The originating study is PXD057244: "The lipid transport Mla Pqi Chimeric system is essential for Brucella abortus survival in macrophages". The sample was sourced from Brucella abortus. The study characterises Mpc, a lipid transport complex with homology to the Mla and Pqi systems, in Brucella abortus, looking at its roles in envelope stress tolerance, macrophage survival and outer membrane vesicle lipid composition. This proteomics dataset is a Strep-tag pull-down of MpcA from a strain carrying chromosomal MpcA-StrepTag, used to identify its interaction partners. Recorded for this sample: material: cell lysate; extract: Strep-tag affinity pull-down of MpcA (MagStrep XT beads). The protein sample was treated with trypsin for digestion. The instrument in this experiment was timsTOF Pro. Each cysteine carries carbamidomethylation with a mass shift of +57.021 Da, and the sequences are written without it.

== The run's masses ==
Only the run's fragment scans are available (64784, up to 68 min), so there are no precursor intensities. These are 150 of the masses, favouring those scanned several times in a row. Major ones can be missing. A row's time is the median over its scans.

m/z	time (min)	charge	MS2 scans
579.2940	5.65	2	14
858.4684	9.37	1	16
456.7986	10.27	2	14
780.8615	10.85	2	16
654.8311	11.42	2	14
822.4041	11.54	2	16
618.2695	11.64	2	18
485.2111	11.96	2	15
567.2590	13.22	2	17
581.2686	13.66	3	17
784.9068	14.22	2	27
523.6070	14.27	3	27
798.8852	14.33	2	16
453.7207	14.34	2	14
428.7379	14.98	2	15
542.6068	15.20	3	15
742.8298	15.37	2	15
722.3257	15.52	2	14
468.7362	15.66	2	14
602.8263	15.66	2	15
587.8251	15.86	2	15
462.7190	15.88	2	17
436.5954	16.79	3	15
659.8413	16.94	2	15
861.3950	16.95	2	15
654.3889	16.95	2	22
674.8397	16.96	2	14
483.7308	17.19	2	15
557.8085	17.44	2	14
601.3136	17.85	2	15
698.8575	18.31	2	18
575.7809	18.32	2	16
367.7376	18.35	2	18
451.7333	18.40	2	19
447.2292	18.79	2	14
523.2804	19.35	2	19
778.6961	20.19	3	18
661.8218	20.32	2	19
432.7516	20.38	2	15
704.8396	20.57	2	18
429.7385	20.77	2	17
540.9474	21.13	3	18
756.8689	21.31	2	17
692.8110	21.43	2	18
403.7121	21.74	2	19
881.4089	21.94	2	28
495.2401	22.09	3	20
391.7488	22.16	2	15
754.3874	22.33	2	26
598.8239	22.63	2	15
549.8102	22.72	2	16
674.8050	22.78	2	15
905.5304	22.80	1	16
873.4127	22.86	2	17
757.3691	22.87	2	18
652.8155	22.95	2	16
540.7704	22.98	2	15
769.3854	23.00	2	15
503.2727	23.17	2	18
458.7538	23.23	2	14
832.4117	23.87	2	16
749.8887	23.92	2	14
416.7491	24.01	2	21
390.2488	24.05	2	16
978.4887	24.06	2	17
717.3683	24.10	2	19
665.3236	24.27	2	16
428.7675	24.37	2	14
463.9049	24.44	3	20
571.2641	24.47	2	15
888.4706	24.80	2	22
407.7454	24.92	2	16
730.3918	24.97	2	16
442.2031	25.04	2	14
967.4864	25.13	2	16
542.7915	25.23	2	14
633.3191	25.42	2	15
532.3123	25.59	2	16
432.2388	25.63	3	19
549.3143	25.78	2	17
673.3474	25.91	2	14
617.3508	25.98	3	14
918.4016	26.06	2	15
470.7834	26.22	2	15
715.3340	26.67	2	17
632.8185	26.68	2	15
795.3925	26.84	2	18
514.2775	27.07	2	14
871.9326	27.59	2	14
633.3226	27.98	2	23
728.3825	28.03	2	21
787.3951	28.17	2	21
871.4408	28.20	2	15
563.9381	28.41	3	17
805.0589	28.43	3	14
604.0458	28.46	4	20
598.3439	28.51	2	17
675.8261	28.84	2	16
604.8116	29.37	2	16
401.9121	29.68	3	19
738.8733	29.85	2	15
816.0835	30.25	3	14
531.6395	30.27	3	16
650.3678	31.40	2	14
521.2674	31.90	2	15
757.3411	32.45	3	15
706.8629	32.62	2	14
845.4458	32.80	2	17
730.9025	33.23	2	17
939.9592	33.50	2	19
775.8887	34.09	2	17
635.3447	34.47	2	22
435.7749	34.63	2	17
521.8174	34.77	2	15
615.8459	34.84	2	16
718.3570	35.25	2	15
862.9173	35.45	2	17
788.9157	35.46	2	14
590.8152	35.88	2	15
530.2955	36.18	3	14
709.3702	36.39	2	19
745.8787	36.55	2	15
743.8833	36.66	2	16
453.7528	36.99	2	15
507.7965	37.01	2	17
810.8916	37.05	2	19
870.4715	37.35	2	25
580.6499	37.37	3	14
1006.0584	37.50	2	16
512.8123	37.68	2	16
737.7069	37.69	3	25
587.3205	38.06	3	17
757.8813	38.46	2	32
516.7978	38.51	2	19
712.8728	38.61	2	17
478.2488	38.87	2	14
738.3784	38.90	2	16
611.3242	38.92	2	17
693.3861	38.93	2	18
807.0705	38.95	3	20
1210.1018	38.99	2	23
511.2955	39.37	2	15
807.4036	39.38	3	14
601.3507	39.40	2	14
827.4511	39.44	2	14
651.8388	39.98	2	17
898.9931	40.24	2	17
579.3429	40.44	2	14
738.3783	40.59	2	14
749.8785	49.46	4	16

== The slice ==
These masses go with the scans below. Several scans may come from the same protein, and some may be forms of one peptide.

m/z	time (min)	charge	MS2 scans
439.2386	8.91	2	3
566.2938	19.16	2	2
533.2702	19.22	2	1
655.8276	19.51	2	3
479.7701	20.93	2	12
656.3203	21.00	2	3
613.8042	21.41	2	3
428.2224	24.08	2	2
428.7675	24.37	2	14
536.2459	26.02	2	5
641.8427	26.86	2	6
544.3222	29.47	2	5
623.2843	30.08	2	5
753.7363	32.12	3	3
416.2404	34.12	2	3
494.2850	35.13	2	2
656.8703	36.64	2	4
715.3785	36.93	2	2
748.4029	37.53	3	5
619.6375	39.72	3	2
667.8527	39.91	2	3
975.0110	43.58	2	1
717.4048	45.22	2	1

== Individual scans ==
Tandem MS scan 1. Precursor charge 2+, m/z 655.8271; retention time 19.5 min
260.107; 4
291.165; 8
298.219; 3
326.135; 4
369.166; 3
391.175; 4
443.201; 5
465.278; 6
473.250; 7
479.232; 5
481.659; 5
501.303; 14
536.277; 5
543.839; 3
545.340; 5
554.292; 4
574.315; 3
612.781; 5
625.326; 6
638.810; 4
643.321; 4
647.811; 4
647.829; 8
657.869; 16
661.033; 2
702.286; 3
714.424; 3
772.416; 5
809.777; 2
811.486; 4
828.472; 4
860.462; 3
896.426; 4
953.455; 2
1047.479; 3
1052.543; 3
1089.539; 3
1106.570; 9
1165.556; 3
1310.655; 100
Match: GFYDNGRPLGSK, fairly confident
Protein: Cyclic beta 1-2 glucan synthetase (BruAb1_0108, Q57FR0)
Fragment ions:
291.165 → y3+
501.303 → y5+
714.424 → y7+
828.472 → y8+
1089.539 → y10-NH3+
1106.570 → y10+
1310.655 → parent+

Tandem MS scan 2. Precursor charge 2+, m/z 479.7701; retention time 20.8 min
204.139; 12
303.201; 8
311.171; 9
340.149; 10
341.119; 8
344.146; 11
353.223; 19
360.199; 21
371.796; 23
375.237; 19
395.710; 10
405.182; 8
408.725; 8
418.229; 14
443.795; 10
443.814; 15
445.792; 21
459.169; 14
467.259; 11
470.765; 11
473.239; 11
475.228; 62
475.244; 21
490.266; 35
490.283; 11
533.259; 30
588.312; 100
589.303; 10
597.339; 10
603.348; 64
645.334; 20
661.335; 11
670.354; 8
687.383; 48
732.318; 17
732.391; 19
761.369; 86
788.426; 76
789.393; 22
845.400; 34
Match: not identified

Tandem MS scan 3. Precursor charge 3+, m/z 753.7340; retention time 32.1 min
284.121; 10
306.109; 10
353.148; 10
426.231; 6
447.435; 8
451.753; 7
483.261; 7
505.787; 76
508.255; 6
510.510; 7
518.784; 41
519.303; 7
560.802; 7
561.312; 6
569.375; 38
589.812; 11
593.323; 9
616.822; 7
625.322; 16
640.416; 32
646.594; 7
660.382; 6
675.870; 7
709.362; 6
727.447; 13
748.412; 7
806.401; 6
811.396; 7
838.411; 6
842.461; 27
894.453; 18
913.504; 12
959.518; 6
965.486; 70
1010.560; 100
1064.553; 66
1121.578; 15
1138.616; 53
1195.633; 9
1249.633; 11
Match: AAGHPIISM(ox)AVGQPADSAPVVVR, confident
Protein: aspartate transaminase (BruAb1_0922, Q57DJ8)
Fragment ions:
284.121 → internal PAD
306.109 → internal SM(ox)A
505.787 → y10++
560.802 → y11-H2O++
569.375 → y5+
589.812 → y12-NH3++
625.322 → b13++
640.416 → y6+
660.382 → b7+
709.362 → b15++
727.447 → y7+
842.461 → y8+
894.453 → b9+
913.504 → y9+
965.486 → b10+
1010.560 → y10+
1064.553 → b11+
1121.578 → b12+
1138.616 → y11+
1195.633 → y12+
1249.633 → b13+

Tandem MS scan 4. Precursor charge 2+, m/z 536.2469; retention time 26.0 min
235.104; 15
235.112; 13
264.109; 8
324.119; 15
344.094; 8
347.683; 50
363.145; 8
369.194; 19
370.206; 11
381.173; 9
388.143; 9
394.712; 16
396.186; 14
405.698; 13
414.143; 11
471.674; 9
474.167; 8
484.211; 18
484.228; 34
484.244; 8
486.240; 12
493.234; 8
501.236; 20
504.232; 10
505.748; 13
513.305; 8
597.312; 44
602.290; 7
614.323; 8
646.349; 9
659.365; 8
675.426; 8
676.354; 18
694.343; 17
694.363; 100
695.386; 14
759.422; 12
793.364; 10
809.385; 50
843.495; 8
Match: DFDPLDGHR, confident
Protein: aspartate transaminase (BruAb1_0922, Q57DJ8)
Fragment ions:
235.104 → a2+
347.683 → y6++
369.194 → y3+
396.186 → y7-H2O++
484.228 → y4+
597.312 → y5+
676.354 → y6-H2O+
694.363 → y6+
809.385 → y7+

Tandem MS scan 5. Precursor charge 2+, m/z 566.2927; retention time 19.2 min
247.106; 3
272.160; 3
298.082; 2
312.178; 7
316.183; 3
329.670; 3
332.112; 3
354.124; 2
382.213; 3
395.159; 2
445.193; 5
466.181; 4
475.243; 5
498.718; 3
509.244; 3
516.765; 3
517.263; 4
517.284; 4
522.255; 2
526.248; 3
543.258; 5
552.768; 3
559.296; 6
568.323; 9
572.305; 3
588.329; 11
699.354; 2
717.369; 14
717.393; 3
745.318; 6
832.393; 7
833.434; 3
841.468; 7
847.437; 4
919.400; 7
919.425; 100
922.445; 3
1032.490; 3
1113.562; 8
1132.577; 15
Match: VISDEIYHR, confident
Protein: aspartate transaminase (BruAb1_0922, Q57DJ8)
Fragment ions:
312.178 → y2+
445.193 → internal ISDE
475.243 → y3+
516.765 → y8++
526.248 → b5-H2O+
543.258 → internal EIYH
588.329 → y4+
699.354 → y5-H2O+
717.369 → y5+
832.393 → y6+
919.425 → y7+
1032.490 → y8+

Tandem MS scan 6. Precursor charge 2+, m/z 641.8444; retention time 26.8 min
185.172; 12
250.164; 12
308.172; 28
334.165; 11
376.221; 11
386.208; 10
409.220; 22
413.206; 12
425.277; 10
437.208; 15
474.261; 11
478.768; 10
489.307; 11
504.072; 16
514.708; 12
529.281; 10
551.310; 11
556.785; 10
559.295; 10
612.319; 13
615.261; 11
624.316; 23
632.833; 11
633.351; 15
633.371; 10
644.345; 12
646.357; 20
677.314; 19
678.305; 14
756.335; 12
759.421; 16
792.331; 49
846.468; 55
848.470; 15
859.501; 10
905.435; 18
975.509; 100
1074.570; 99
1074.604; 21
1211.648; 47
Match: AHVESLTAALDR, confident
Protein: Cyclic beta 1-2 glucan synthetase (BruAb1_0108, Q57FR0)
Fragment ions:
308.172 → b3+
386.208 → y3-NH3+
409.220 → a4+
437.208 → b4+
474.261 → y4+
529.281 → y10-NH3++
632.833 → parent-H2O++
646.357 → y6+
846.468 → y8+
975.509 → y9+
1074.570 → y10+
1211.648 → y11+

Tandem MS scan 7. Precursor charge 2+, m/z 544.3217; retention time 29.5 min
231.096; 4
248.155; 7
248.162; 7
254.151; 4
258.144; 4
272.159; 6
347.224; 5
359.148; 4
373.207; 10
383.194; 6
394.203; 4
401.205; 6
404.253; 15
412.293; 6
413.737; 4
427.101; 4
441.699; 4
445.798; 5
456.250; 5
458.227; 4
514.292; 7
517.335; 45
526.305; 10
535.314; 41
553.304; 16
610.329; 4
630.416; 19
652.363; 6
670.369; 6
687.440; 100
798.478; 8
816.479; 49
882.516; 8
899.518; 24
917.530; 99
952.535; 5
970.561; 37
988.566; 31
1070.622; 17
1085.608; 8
Match: VATEGILGVTK, confident
Protein: Cyclic beta 1-2 glucan synthetase (BruAb1_0108, Q57FR0)
Fragment ions:
231.096 → internal TE
248.162 → y2+
254.151 → b3-H2O+
258.144 → internal GVT
272.159 → b3+
347.224 → y3+
373.207 → a4+
383.194 → b4-H2O+
401.205 → b4+
404.253 → y4+
458.227 → b5+
517.335 → y5+
535.314 → parent-H2O++
553.304 → b6-H2O+
630.416 → y6+
687.440 → y7+
798.478 → y8-H2O+
816.479 → y8+
899.518 → y9-H2O+
917.530 → y9+
970.561 → y10-H2O+
988.566 → y10+

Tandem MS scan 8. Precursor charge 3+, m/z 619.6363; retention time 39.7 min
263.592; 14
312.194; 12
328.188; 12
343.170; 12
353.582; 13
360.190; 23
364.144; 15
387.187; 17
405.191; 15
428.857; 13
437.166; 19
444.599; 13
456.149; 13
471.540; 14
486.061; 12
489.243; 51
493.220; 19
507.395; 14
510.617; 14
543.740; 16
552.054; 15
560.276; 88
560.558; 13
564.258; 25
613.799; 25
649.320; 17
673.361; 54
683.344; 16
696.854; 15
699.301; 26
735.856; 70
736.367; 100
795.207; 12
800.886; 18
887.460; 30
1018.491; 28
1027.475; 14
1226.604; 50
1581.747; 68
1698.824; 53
Match: SAVEPFHAMDVLAEANR, confident
Protein: aspartate transaminase (BruAb1_0922, Q57DJ8)
Fragment ions:
328.188 → internal DVL
343.170 → y3-NH3+
387.187 → b4+
489.243 → y4+
560.276 → y5+
613.799 → y11++
649.320 → b12++
673.361 → y6+
735.856 → y13++
887.460 → y8+
1018.491 → y9+
1226.604 → y11+
1581.747 → y14-H2O+
1698.824 → y15+

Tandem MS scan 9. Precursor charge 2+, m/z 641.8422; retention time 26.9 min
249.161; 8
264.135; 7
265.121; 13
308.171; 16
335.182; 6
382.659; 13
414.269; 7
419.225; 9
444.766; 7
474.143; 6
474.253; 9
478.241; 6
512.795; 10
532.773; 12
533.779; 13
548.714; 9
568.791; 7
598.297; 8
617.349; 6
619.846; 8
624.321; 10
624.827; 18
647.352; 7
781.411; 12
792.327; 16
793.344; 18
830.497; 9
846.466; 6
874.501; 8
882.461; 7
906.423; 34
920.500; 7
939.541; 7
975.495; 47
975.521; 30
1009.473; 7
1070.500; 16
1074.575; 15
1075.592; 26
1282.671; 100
Same precursor as scan 6 and at about the same time. The peaks in common include that scan's b3+, y8+, y9+ and y10+.
Match: AHVESLTAALDR, fairly confident
Protein: Cyclic beta 1-2 glucan synthetase (BruAb1_0108, Q57FR0)
Fragment ions:
308.171 → b3+
846.466 → y8+
975.521 → y9+
1074.575 → y10+
1282.671 → parent+

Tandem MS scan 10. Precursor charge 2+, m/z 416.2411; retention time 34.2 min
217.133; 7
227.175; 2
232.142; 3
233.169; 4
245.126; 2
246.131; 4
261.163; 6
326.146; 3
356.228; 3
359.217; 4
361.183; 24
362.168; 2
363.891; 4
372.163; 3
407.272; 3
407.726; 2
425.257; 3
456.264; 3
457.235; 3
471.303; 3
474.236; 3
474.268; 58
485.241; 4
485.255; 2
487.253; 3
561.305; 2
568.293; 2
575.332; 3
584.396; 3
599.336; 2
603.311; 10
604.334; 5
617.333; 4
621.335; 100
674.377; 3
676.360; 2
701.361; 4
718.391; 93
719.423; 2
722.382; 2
Match: LPFLEGR, confident
Protein: Cyclic beta 1-2 glucan synthetase (BruAb1_0108, Q57FR0)
Fragment ions:
232.142 → y2+
261.163 → internal FL
361.183 → y3+
407.726 → parent-NH3++
456.264 → y4-H2O+
457.235 → y4-NH3+
471.303 → b4+
474.268 → y4+
487.253 → internal PFLE
621.335 → y5+
701.361 → y6-NH3+
718.391 → y6+

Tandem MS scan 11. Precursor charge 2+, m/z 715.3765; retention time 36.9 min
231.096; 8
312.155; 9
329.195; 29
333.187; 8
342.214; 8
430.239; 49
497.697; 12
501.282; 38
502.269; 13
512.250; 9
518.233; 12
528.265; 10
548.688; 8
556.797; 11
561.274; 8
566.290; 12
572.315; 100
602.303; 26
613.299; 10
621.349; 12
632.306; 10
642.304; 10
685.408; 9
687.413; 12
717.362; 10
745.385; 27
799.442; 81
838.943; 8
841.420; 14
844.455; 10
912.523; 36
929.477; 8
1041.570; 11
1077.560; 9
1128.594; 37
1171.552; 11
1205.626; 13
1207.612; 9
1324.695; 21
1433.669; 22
Match: GMISEINIAATPGR, confident
Protein: aspartate transaminase (BruAb1_0922, Q57DJ8)
Fragment ions:
329.195 → y3+
430.239 → y4+
501.282 → y5+
518.233 → b5+
572.315 → y6+
613.299 → b6-H2O+
621.349 → y12++
685.408 → y7+
799.442 → y8+
841.420 → b8-NH3+
912.523 → y9+
929.477 → b9+
1041.570 → y10+
1128.594 → y11+

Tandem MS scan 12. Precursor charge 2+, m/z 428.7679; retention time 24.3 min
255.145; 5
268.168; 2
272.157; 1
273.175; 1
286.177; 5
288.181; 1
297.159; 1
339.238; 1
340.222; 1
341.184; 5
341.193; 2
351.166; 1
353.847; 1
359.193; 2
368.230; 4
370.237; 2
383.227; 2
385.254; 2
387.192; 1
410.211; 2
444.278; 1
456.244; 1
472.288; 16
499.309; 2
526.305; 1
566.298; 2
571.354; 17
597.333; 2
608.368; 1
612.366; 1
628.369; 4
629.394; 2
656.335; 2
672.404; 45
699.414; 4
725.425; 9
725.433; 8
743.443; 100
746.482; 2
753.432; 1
Match: no confident match

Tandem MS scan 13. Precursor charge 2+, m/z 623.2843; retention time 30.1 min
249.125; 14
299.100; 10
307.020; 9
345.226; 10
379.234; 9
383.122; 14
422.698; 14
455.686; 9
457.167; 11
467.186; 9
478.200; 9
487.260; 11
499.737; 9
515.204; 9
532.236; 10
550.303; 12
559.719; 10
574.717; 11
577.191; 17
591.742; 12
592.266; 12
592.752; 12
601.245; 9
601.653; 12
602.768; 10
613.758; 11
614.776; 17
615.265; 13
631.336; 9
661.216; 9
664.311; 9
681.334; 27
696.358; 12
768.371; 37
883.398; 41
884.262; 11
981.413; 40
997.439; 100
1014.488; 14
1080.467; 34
Match: FTNDSMEFVR, confident
Protein: aspartate transaminase (BruAb1_0922, Q57DJ8)
Fragment ions:
249.125 → b2+
478.200 → b4+
550.303 → y4+
614.776 → parent-NH3++
664.311 → y5-NH3+
681.334 → y5+
768.371 → y6+
883.398 → y7+
997.439 → y8+
1080.467 → y9-H2O+

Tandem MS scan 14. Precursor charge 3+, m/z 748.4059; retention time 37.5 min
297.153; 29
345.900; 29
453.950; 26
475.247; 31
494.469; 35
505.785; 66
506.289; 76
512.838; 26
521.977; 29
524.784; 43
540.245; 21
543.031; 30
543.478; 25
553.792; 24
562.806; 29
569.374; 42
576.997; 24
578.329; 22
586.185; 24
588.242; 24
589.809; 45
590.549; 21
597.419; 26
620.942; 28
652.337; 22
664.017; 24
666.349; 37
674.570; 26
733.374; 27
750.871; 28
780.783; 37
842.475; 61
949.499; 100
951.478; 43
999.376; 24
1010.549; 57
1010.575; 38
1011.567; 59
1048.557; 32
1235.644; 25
Relative to scan 3, this peptide measures about 15.98 Da lighter. The peaks in common include scan 3's y5+, y8+, y10+ and y10++. Moved by the same mass: that scan's b10+ to 949.499, b11+ to 1048.557.
Match: AAGHPIISMAVGQPADSAPVVVR, tentative
Protein: aspartate transaminase (BruAb1_0922, Q57DJ8), if the peptide is right
Fragment ions:
297.153 → internal QPA
475.247 → b10++
505.785 → y10++
506.289 → y10++ isotope
524.784 → b11++
569.374 → y5+
589.809 → y12-NH3++
842.475 → y8+
949.499 → b10+
1010.575 → y10+
1048.557 → b11+

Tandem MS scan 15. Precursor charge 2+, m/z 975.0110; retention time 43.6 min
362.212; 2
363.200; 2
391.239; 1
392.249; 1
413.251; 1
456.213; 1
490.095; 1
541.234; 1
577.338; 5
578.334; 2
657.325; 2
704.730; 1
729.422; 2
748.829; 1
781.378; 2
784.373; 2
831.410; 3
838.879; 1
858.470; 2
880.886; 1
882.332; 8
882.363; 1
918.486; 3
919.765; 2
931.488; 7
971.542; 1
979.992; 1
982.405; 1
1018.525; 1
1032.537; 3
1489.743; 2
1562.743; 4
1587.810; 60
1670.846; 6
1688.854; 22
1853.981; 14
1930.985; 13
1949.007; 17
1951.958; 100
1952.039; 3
Match: LFTPPFDVTPQEPGYIK, fairly confident
Protein: Cyclic beta 1-2 glucan synthetase (BruAb1_0108, Q57FR0)
Fragment ions:
362.212 → b3+
577.338 → y5+
657.325 → internal PPFDVT
931.488 → y8+
1018.525 → b9+
1032.537 → y9+
1587.810 → y14+
1670.846 → y15-H2O+
1688.854 → y15+
1949.007 → parent+

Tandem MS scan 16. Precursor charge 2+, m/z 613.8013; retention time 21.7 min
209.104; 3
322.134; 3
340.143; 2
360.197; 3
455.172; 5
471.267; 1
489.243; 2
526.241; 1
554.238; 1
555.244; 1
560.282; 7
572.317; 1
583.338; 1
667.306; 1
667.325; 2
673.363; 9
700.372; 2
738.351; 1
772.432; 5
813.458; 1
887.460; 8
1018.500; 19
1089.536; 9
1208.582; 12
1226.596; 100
Relative to scan 8, this peptide measures about 630.30 Da lighter. The peaks in common include scan 8's y4+, y5+, y6+, y8+ and y9+.
Match: HAMDVLAEANR, confident
Protein: aspartate transaminase (BruAb1_0922, Q57DJ8)
Fragment ions:
209.104 → b2+
322.134 → b3-H2O+
340.143 → b3+
360.197 → y3+
455.172 → b4+
489.243 → y4+
526.241 → a5+
554.238 → b5+
560.282 → y5+
667.325 → b6+
673.363 → y6+
772.432 → y7+
887.460 → y8+
1018.500 → y9+
1089.536 → y10+
1226.596 → parent+

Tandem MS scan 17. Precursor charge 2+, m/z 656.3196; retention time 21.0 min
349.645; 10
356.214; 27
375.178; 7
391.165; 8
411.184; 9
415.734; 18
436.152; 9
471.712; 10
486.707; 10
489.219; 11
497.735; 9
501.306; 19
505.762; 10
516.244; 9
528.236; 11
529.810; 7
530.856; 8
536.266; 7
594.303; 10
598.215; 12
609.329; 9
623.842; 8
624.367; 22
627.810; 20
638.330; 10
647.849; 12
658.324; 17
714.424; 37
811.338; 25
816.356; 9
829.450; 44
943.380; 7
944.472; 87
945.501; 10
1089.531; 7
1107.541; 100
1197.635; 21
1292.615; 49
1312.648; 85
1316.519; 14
Compared with scan 1, the neutral mass is about 0.99 Da heavier. Shared peaks include scan 1's y5+ and y7+. Shifted by that mass: that scan's y8+ to 829.450, y10+ to 1107.541.
Match: GFYDN(deam)GRPLGSK, confident
Protein: Cyclic beta 1-2 glucan synthetase (BruAb1_0108, Q57FR0)
Fragment ions:
501.306 → y5+
598.215 → b5+
627.810 → y11++
714.424 → y7+
811.338 → b7+
829.450 → y8+
944.472 → y9+
1089.531 → y10-H2O+
1107.541 → y10+

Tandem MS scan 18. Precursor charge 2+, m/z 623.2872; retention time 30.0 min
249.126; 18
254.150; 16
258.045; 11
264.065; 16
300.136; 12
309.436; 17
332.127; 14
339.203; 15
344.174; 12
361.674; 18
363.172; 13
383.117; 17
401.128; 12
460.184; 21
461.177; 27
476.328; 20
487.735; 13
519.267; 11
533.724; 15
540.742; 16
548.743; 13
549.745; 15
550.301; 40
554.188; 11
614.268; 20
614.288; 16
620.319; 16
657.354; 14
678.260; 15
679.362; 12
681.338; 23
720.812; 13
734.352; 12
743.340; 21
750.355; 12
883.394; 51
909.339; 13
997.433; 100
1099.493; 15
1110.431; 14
The same precursor as scan 13 and at about the same time. Shared peaks include that scan's b2+, y4+, y5+, y7+ and y8+.
Match: FTNDSMEFVR, fairly confident
Protein: aspartate transaminase (BruAb1_0922, Q57DJ8)
Fragment ions:
249.126 → b2+
363.172 → b3+
460.184 → b4-H2O+
540.742 → y9-H2O++
549.745 → y9++
550.301 → y4+
614.268 → parent-H2O++
678.260 → b6-H2O+
681.338 → y5+
750.355 → y6-H2O+
883.394 → y7+
997.433 → y8+

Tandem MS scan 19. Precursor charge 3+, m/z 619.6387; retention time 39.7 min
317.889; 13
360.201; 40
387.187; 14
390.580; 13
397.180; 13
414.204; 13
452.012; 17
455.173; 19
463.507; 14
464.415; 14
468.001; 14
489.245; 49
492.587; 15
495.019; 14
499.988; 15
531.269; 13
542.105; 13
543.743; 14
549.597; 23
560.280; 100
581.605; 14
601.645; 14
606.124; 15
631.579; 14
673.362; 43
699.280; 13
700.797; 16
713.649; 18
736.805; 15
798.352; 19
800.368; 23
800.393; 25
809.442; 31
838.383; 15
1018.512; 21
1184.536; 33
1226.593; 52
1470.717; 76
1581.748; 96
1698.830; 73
Same precursor as scan 8 and at about the same time. Shared peaks include that scan's b4+, y4+, y5+, y6+, y9+, y11+ and y15+.
Match: SAVEPFHAMDVLAEANR, confident
Protein: aspartate transaminase (BruAb1_0922, Q57DJ8)
Fragment ions:
360.201 → y3+
387.187 → b4+
455.173 → internal HAMD
489.245 → y4+
560.280 → y5+
673.362 → y6+
800.393 → y14++
1018.512 → y9+
1184.536 → b11+
1226.593 → y11+
1470.717 → y13+
1581.748 → y14-H2O+
1698.830 → y15+

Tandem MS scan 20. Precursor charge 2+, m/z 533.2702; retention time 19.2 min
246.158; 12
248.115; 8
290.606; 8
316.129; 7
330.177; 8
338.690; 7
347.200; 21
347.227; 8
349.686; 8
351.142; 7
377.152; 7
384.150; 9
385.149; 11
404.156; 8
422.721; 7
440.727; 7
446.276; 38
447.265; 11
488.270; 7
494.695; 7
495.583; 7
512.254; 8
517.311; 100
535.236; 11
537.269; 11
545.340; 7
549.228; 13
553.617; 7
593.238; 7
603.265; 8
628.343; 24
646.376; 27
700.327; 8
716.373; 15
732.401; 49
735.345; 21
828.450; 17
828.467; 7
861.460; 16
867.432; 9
Match: EGFSQAVTAR, confident
Protein: Methylenetetrahydrofolate--tRNA-(uracil-5-)-methyltransferase TrmFO (trmFO, Q57DL3)
Fragment ions:
246.158 → y2+
316.129 → b3-H2O+
330.177 → y3-NH3+
347.200 → y3+
446.276 → y4+
517.311 → y5+
549.228 → b5+
628.343 → y6-NH3+
732.401 → y7+
861.460 → y8-H2O+

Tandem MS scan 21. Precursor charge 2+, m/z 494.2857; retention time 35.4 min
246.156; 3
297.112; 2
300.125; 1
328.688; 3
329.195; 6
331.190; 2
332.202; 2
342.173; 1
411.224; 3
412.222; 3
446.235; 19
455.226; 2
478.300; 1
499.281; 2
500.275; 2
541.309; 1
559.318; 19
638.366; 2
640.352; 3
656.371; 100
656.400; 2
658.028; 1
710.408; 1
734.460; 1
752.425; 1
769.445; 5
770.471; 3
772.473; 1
Match: AFIPLAEAR, confident
Protein: Cyclic beta 1-2 glucan synthetase (BruAb1_0108, Q57FR0)
Fragment ions:
246.156 → y2+
328.688 → y6++
411.224 → internal PLAE
446.235 → y4+
541.309 → y5-H2O+
559.318 → y5+
638.366 → y6-H2O+
656.371 → y6+
752.425 → y7-NH3+

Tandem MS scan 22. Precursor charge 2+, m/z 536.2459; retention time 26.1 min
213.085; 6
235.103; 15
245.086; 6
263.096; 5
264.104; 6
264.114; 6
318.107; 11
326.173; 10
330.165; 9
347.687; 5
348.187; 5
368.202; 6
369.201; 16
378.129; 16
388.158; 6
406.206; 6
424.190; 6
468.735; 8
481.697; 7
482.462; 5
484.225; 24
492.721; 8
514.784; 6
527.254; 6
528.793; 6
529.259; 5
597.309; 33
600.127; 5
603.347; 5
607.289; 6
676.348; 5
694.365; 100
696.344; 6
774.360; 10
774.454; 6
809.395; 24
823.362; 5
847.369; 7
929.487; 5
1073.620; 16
The same precursor as scan 4 and at about the same time. The peaks in common include scan 4's y3+, y4+, y5+, y6+, y6++ and y7+.
Match: DFDPLDGHR, confident
Protein: aspartate transaminase (BruAb1_0922, Q57DJ8)
Fragment ions:
235.103 → a2+
326.173 → internal DPL
347.687 → y6++
369.201 → y3+
378.129 → b3+
484.225 → y4+
597.309 → y5+
676.348 → y6-H2O+
694.365 → y6+
809.395 → y7+

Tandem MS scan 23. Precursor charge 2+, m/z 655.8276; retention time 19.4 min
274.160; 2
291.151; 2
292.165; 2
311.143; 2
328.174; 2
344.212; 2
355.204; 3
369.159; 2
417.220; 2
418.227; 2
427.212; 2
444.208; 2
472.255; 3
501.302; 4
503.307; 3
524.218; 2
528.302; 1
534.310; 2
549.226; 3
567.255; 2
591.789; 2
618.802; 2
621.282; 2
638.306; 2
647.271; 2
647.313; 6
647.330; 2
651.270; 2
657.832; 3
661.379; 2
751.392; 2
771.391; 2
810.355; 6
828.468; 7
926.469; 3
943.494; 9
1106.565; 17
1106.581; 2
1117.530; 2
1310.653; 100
The same precursor as scan 1 and at about the same time. Shared peaks include that scan's y5+, y8+ and y10+.
Match: GFYDNGRPLGSK, fairly confident
Protein: Cyclic beta 1-2 glucan synthetase (BruAb1_0108, Q57FR0)
Fragment ions:
328.174 → internal NGR
472.255 → y9++
501.302 → y5+
618.802 → y11-NH3++
647.313 → parent-NH3++
810.355 → b7+
828.468 → y8+
926.469 → y9-NH3+
943.494 → y9+
1106.565 → y10+
1310.653 → parent+

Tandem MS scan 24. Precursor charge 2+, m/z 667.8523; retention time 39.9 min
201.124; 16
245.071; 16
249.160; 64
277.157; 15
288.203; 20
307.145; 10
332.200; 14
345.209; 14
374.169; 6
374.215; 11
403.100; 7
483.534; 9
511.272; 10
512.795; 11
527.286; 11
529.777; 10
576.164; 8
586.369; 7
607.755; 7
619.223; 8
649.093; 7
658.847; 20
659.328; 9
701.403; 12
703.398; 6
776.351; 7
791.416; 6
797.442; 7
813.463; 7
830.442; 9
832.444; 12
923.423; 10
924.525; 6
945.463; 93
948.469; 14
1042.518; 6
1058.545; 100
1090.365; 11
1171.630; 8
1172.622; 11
Match: YLLDEDNALLR, confident
Protein: Cyclic beta 1-2 glucan synthetase (BruAb1_0108, Q57FR0)
Fragment ions:
249.160 → a2+
277.157 → b2+
288.203 → y2+
529.777 → y9++
586.369 → y5+
658.847 → parent-H2O++
701.403 → y6+
830.442 → y7+
945.463 → y8+
1058.545 → y9+
1171.630 → y10+

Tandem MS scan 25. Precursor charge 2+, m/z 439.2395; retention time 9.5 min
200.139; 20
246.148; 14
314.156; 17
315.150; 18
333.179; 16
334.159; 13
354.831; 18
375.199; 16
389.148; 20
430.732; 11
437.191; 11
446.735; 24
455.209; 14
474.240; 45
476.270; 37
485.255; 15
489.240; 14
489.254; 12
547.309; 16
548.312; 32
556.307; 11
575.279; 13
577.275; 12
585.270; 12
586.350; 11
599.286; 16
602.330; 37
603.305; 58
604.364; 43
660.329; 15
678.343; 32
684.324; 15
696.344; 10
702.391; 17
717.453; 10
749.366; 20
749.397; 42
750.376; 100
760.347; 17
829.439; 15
Match: KAMASLEK, fairly confident
Protein: Cyclic beta 1-2 glucan synthetase (BruAb1_0108, Q57FR0)
Fragment ions:
200.139 → b2+
314.156 → b3-NH3+
375.199 → y7++
430.732 → parent-NH3++
476.270 → y4+
489.254 → b5+
547.309 → y5+
602.330 → b6+
660.329 → y6-H2O+
678.343 → y6+
749.397 → y7+

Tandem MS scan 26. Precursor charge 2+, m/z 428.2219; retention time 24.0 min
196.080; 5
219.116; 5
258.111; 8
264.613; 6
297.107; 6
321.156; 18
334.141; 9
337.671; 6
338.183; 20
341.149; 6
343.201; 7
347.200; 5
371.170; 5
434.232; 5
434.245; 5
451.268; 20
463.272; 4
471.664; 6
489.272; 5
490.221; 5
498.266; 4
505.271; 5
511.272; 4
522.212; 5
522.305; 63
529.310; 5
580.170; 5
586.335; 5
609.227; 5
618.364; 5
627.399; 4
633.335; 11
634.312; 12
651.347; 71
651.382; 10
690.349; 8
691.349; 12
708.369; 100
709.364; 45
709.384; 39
Match: FGEALYR, confident
Protein: Cyclic beta 1-2 glucan synthetase (BruAb1_0108, Q57FR0)
Fragment ions:
258.111 → internal GEA
321.156 → y2-NH3+
334.141 → b3+
338.183 → y2+
434.245 → y3-NH3+
451.268 → y3+
522.305 → y4+
633.335 → y5-H2O+
651.347 → y5+
691.349 → y6-NH3+
708.369 → y6+

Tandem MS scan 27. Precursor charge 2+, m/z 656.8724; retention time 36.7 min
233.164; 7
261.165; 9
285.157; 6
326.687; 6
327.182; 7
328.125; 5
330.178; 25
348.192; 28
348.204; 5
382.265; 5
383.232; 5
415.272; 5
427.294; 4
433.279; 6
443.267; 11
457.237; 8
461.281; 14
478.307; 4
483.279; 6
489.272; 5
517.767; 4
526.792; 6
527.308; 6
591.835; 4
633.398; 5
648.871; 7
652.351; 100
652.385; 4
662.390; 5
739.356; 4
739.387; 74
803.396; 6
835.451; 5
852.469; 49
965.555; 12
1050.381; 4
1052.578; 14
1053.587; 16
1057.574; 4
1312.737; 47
Match: LFSLISPVSHGR, fairly confident
Protein: Cyclic beta 1-2 glucan synthetase (BruAb1_0108, Q57FR0)
Fragment ions:
233.164 → a2+
330.178 → b3-H2O+
348.192 → b3+
433.279 → a4+
443.267 → b4-H2O+
461.281 → b4+
483.279 → y9++
526.792 → y10++
652.351 → y6+
739.387 → y7+
835.451 → y8-NH3+
852.469 → y8+
965.555 → y9+
1052.578 → y10+
1053.587 → y10+ isotope
1312.737 → parent+

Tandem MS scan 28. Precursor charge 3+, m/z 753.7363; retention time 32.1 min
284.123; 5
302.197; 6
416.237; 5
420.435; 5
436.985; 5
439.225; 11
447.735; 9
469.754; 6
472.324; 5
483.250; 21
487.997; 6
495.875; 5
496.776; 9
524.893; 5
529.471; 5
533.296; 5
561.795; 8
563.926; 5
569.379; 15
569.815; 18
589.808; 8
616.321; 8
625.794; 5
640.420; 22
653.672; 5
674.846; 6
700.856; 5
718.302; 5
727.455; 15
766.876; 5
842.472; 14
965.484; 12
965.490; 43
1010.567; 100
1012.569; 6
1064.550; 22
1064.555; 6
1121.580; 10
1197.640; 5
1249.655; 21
The same precursor as scan 3 and at about the same time. Shared peaks include scan 3's b11+, b12+, b13+, y5+, y6+, y7+, y8+ and y10+.
Match: AAGHPIISM(ox)AVGQPADSAPVVVR, fairly confident
Protein: aspartate transaminase (BruAb1_0922, Q57DJ8)
Fragment ions:
284.123 → internal PAD
447.735 → b9++
472.324 → y4+
483.250 → b10++
496.776 → y10-H2O++
569.379 → y5+
569.815 → y11++
589.808 → y12-NH3++
616.321 → b13-H2O++
640.420 → y6+
700.856 → b15-NH3++
727.455 → y7+
766.876 → b16++
842.472 → y8+
965.490 → b10+
1010.567 → y10+
1064.555 → b11+
1121.580 → b12+
1249.655 → b13+

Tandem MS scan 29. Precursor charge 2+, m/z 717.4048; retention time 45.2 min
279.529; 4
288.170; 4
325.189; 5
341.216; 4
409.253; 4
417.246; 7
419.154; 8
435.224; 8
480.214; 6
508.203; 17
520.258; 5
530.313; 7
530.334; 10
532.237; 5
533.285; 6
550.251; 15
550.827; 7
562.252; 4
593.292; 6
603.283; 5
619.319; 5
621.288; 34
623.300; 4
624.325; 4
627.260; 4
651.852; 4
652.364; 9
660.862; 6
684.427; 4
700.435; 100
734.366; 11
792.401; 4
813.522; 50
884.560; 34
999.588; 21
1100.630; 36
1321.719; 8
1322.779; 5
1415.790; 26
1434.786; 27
Match: IGYTDALGLIELR, confident
Protein: aspartate transaminase (BruAb1_0922, Q57DJ8)
Fragment ions:
417.246 → y3+
435.224 → b4+
530.334 → y4+
532.237 → b5-H2O+
550.251 → b5+
550.827 → y10++
593.292 → a6+
603.283 → b6-H2O+
621.288 → b6+
651.852 → y12-H2O++
660.862 → y12++
700.435 → y6+
734.366 → b7+
813.522 → y7+
884.560 → y8+
999.588 → y9+
1100.630 → y10+

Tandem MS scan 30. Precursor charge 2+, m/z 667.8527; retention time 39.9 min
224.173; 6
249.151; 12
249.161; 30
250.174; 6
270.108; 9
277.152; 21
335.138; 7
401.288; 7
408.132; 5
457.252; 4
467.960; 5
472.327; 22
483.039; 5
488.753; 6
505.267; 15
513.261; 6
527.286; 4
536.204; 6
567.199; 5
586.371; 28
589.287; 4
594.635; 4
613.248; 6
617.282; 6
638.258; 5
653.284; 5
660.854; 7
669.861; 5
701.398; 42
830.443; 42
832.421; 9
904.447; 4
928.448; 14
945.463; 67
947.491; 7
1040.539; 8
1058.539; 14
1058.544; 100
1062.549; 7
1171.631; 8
The same precursor as scan 24 and at about the same time. Shared peaks include that scan's b2+, y5+, y6+, y7+, y8+, y9+ and y10+.
Match: YLLDEDNALLR, confident
Protein: Cyclic beta 1-2 glucan synthetase (BruAb1_0108, Q57FR0)
Fragment ions:
249.161 → a2+
277.152 → b2+
401.288 → y3+
472.327 → y4+
505.267 → b4+
586.371 → y5+
701.398 → y6+
830.443 → y7+
928.448 → y8-NH3+
945.463 → y8+
1040.539 → y9-H2O+
1058.544 → y9+
1171.631 → y10+

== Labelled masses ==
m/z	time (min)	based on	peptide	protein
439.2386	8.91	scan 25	KAMASLEK	Cyclic beta 1-2 glucan synthetase (Q57FR0)
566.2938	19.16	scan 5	VISDEIYHR	aspartate transaminase (Q57DJ8)
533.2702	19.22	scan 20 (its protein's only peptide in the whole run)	EGFSQAVTAR	trmFO (rests on one peptide)
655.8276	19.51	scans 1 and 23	GFYDNGRPLGSK	Cyclic beta 1-2 glucan synthetase (Q57FR0)
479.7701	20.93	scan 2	unlabelled	-
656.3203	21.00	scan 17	GFYDN(deam)GRPLGSK	Cyclic beta 1-2 glucan synthetase (Q57FR0)
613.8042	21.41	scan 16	HAMDVLAEANR	aspartate transaminase (Q57DJ8)
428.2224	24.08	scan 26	FGEALYR	Cyclic beta 1-2 glucan synthetase (Q57FR0)
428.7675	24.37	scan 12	unlabelled	-
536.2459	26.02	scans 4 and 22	DFDPLDGHR	aspartate transaminase (Q57DJ8)
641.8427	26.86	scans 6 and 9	AHVESLTAALDR	Cyclic beta 1-2 glucan synthetase (Q57FR0)
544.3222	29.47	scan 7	VATEGILGVTK	Cyclic beta 1-2 glucan synthetase (Q57FR0)
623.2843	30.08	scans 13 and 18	FTNDSMEFVR	aspartate transaminase (Q57DJ8)
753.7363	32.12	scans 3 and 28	AAGHPIISM(ox)AVGQPADSAPVVVR	aspartate transaminase (Q57DJ8)
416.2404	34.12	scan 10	LPFLEGR	Cyclic beta 1-2 glucan synthetase (Q57FR0)
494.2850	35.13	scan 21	AFIPLAEAR	Cyclic beta 1-2 glucan synthetase (Q57FR0)
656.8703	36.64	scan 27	LFSLISPVSHGR	Cyclic beta 1-2 glucan synthetase (Q57FR0)
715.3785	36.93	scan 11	GMISEINIAATPGR	aspartate transaminase (Q57DJ8)
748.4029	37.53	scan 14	AAGHPIISMAVGQPADSAPVVVR (uncertain)	aspartate transaminase (Q57DJ8), if the peptide is right
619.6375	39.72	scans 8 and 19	SAVEPFHAMDVLAEANR	aspartate transaminase (Q57DJ8)
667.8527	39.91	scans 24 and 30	YLLDEDNALLR	Cyclic beta 1-2 glucan synthetase (Q57FR0)
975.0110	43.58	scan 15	LFTPPFDVTPQEPGYIK	Cyclic beta 1-2 glucan synthetase (Q57FR0)
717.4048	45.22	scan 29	IGYTDALGLIELR	aspartate transaminase (Q57DJ8)

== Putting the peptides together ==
- Scans 1, 6, 7, 9, 10, 15, 17, 21, 23, 24, 25, 26, 27 and 30: 10 peptides of Cyclic beta 1-2 glucan synthetase (BruAb1_0108, Q57FR0). These scans cover residues 2497-2503, 2581-2589, 2600-2611, 2622-2633, 2661-2696, 2732-2743, 2784-2794 and 2818-2824 of its 2867 residues.
- Scans 3, 4, 5, 8, 11, 13, 16, 18, 19, 22, 28 and 29: 8 peptides of aspartate transaminase (BruAb1_0922, Q57DJ8). These scans cover residues 8-24, 27-49, 61-73, 200-208 and 326-358 of its 387 residues. Scan 14 may belong here too.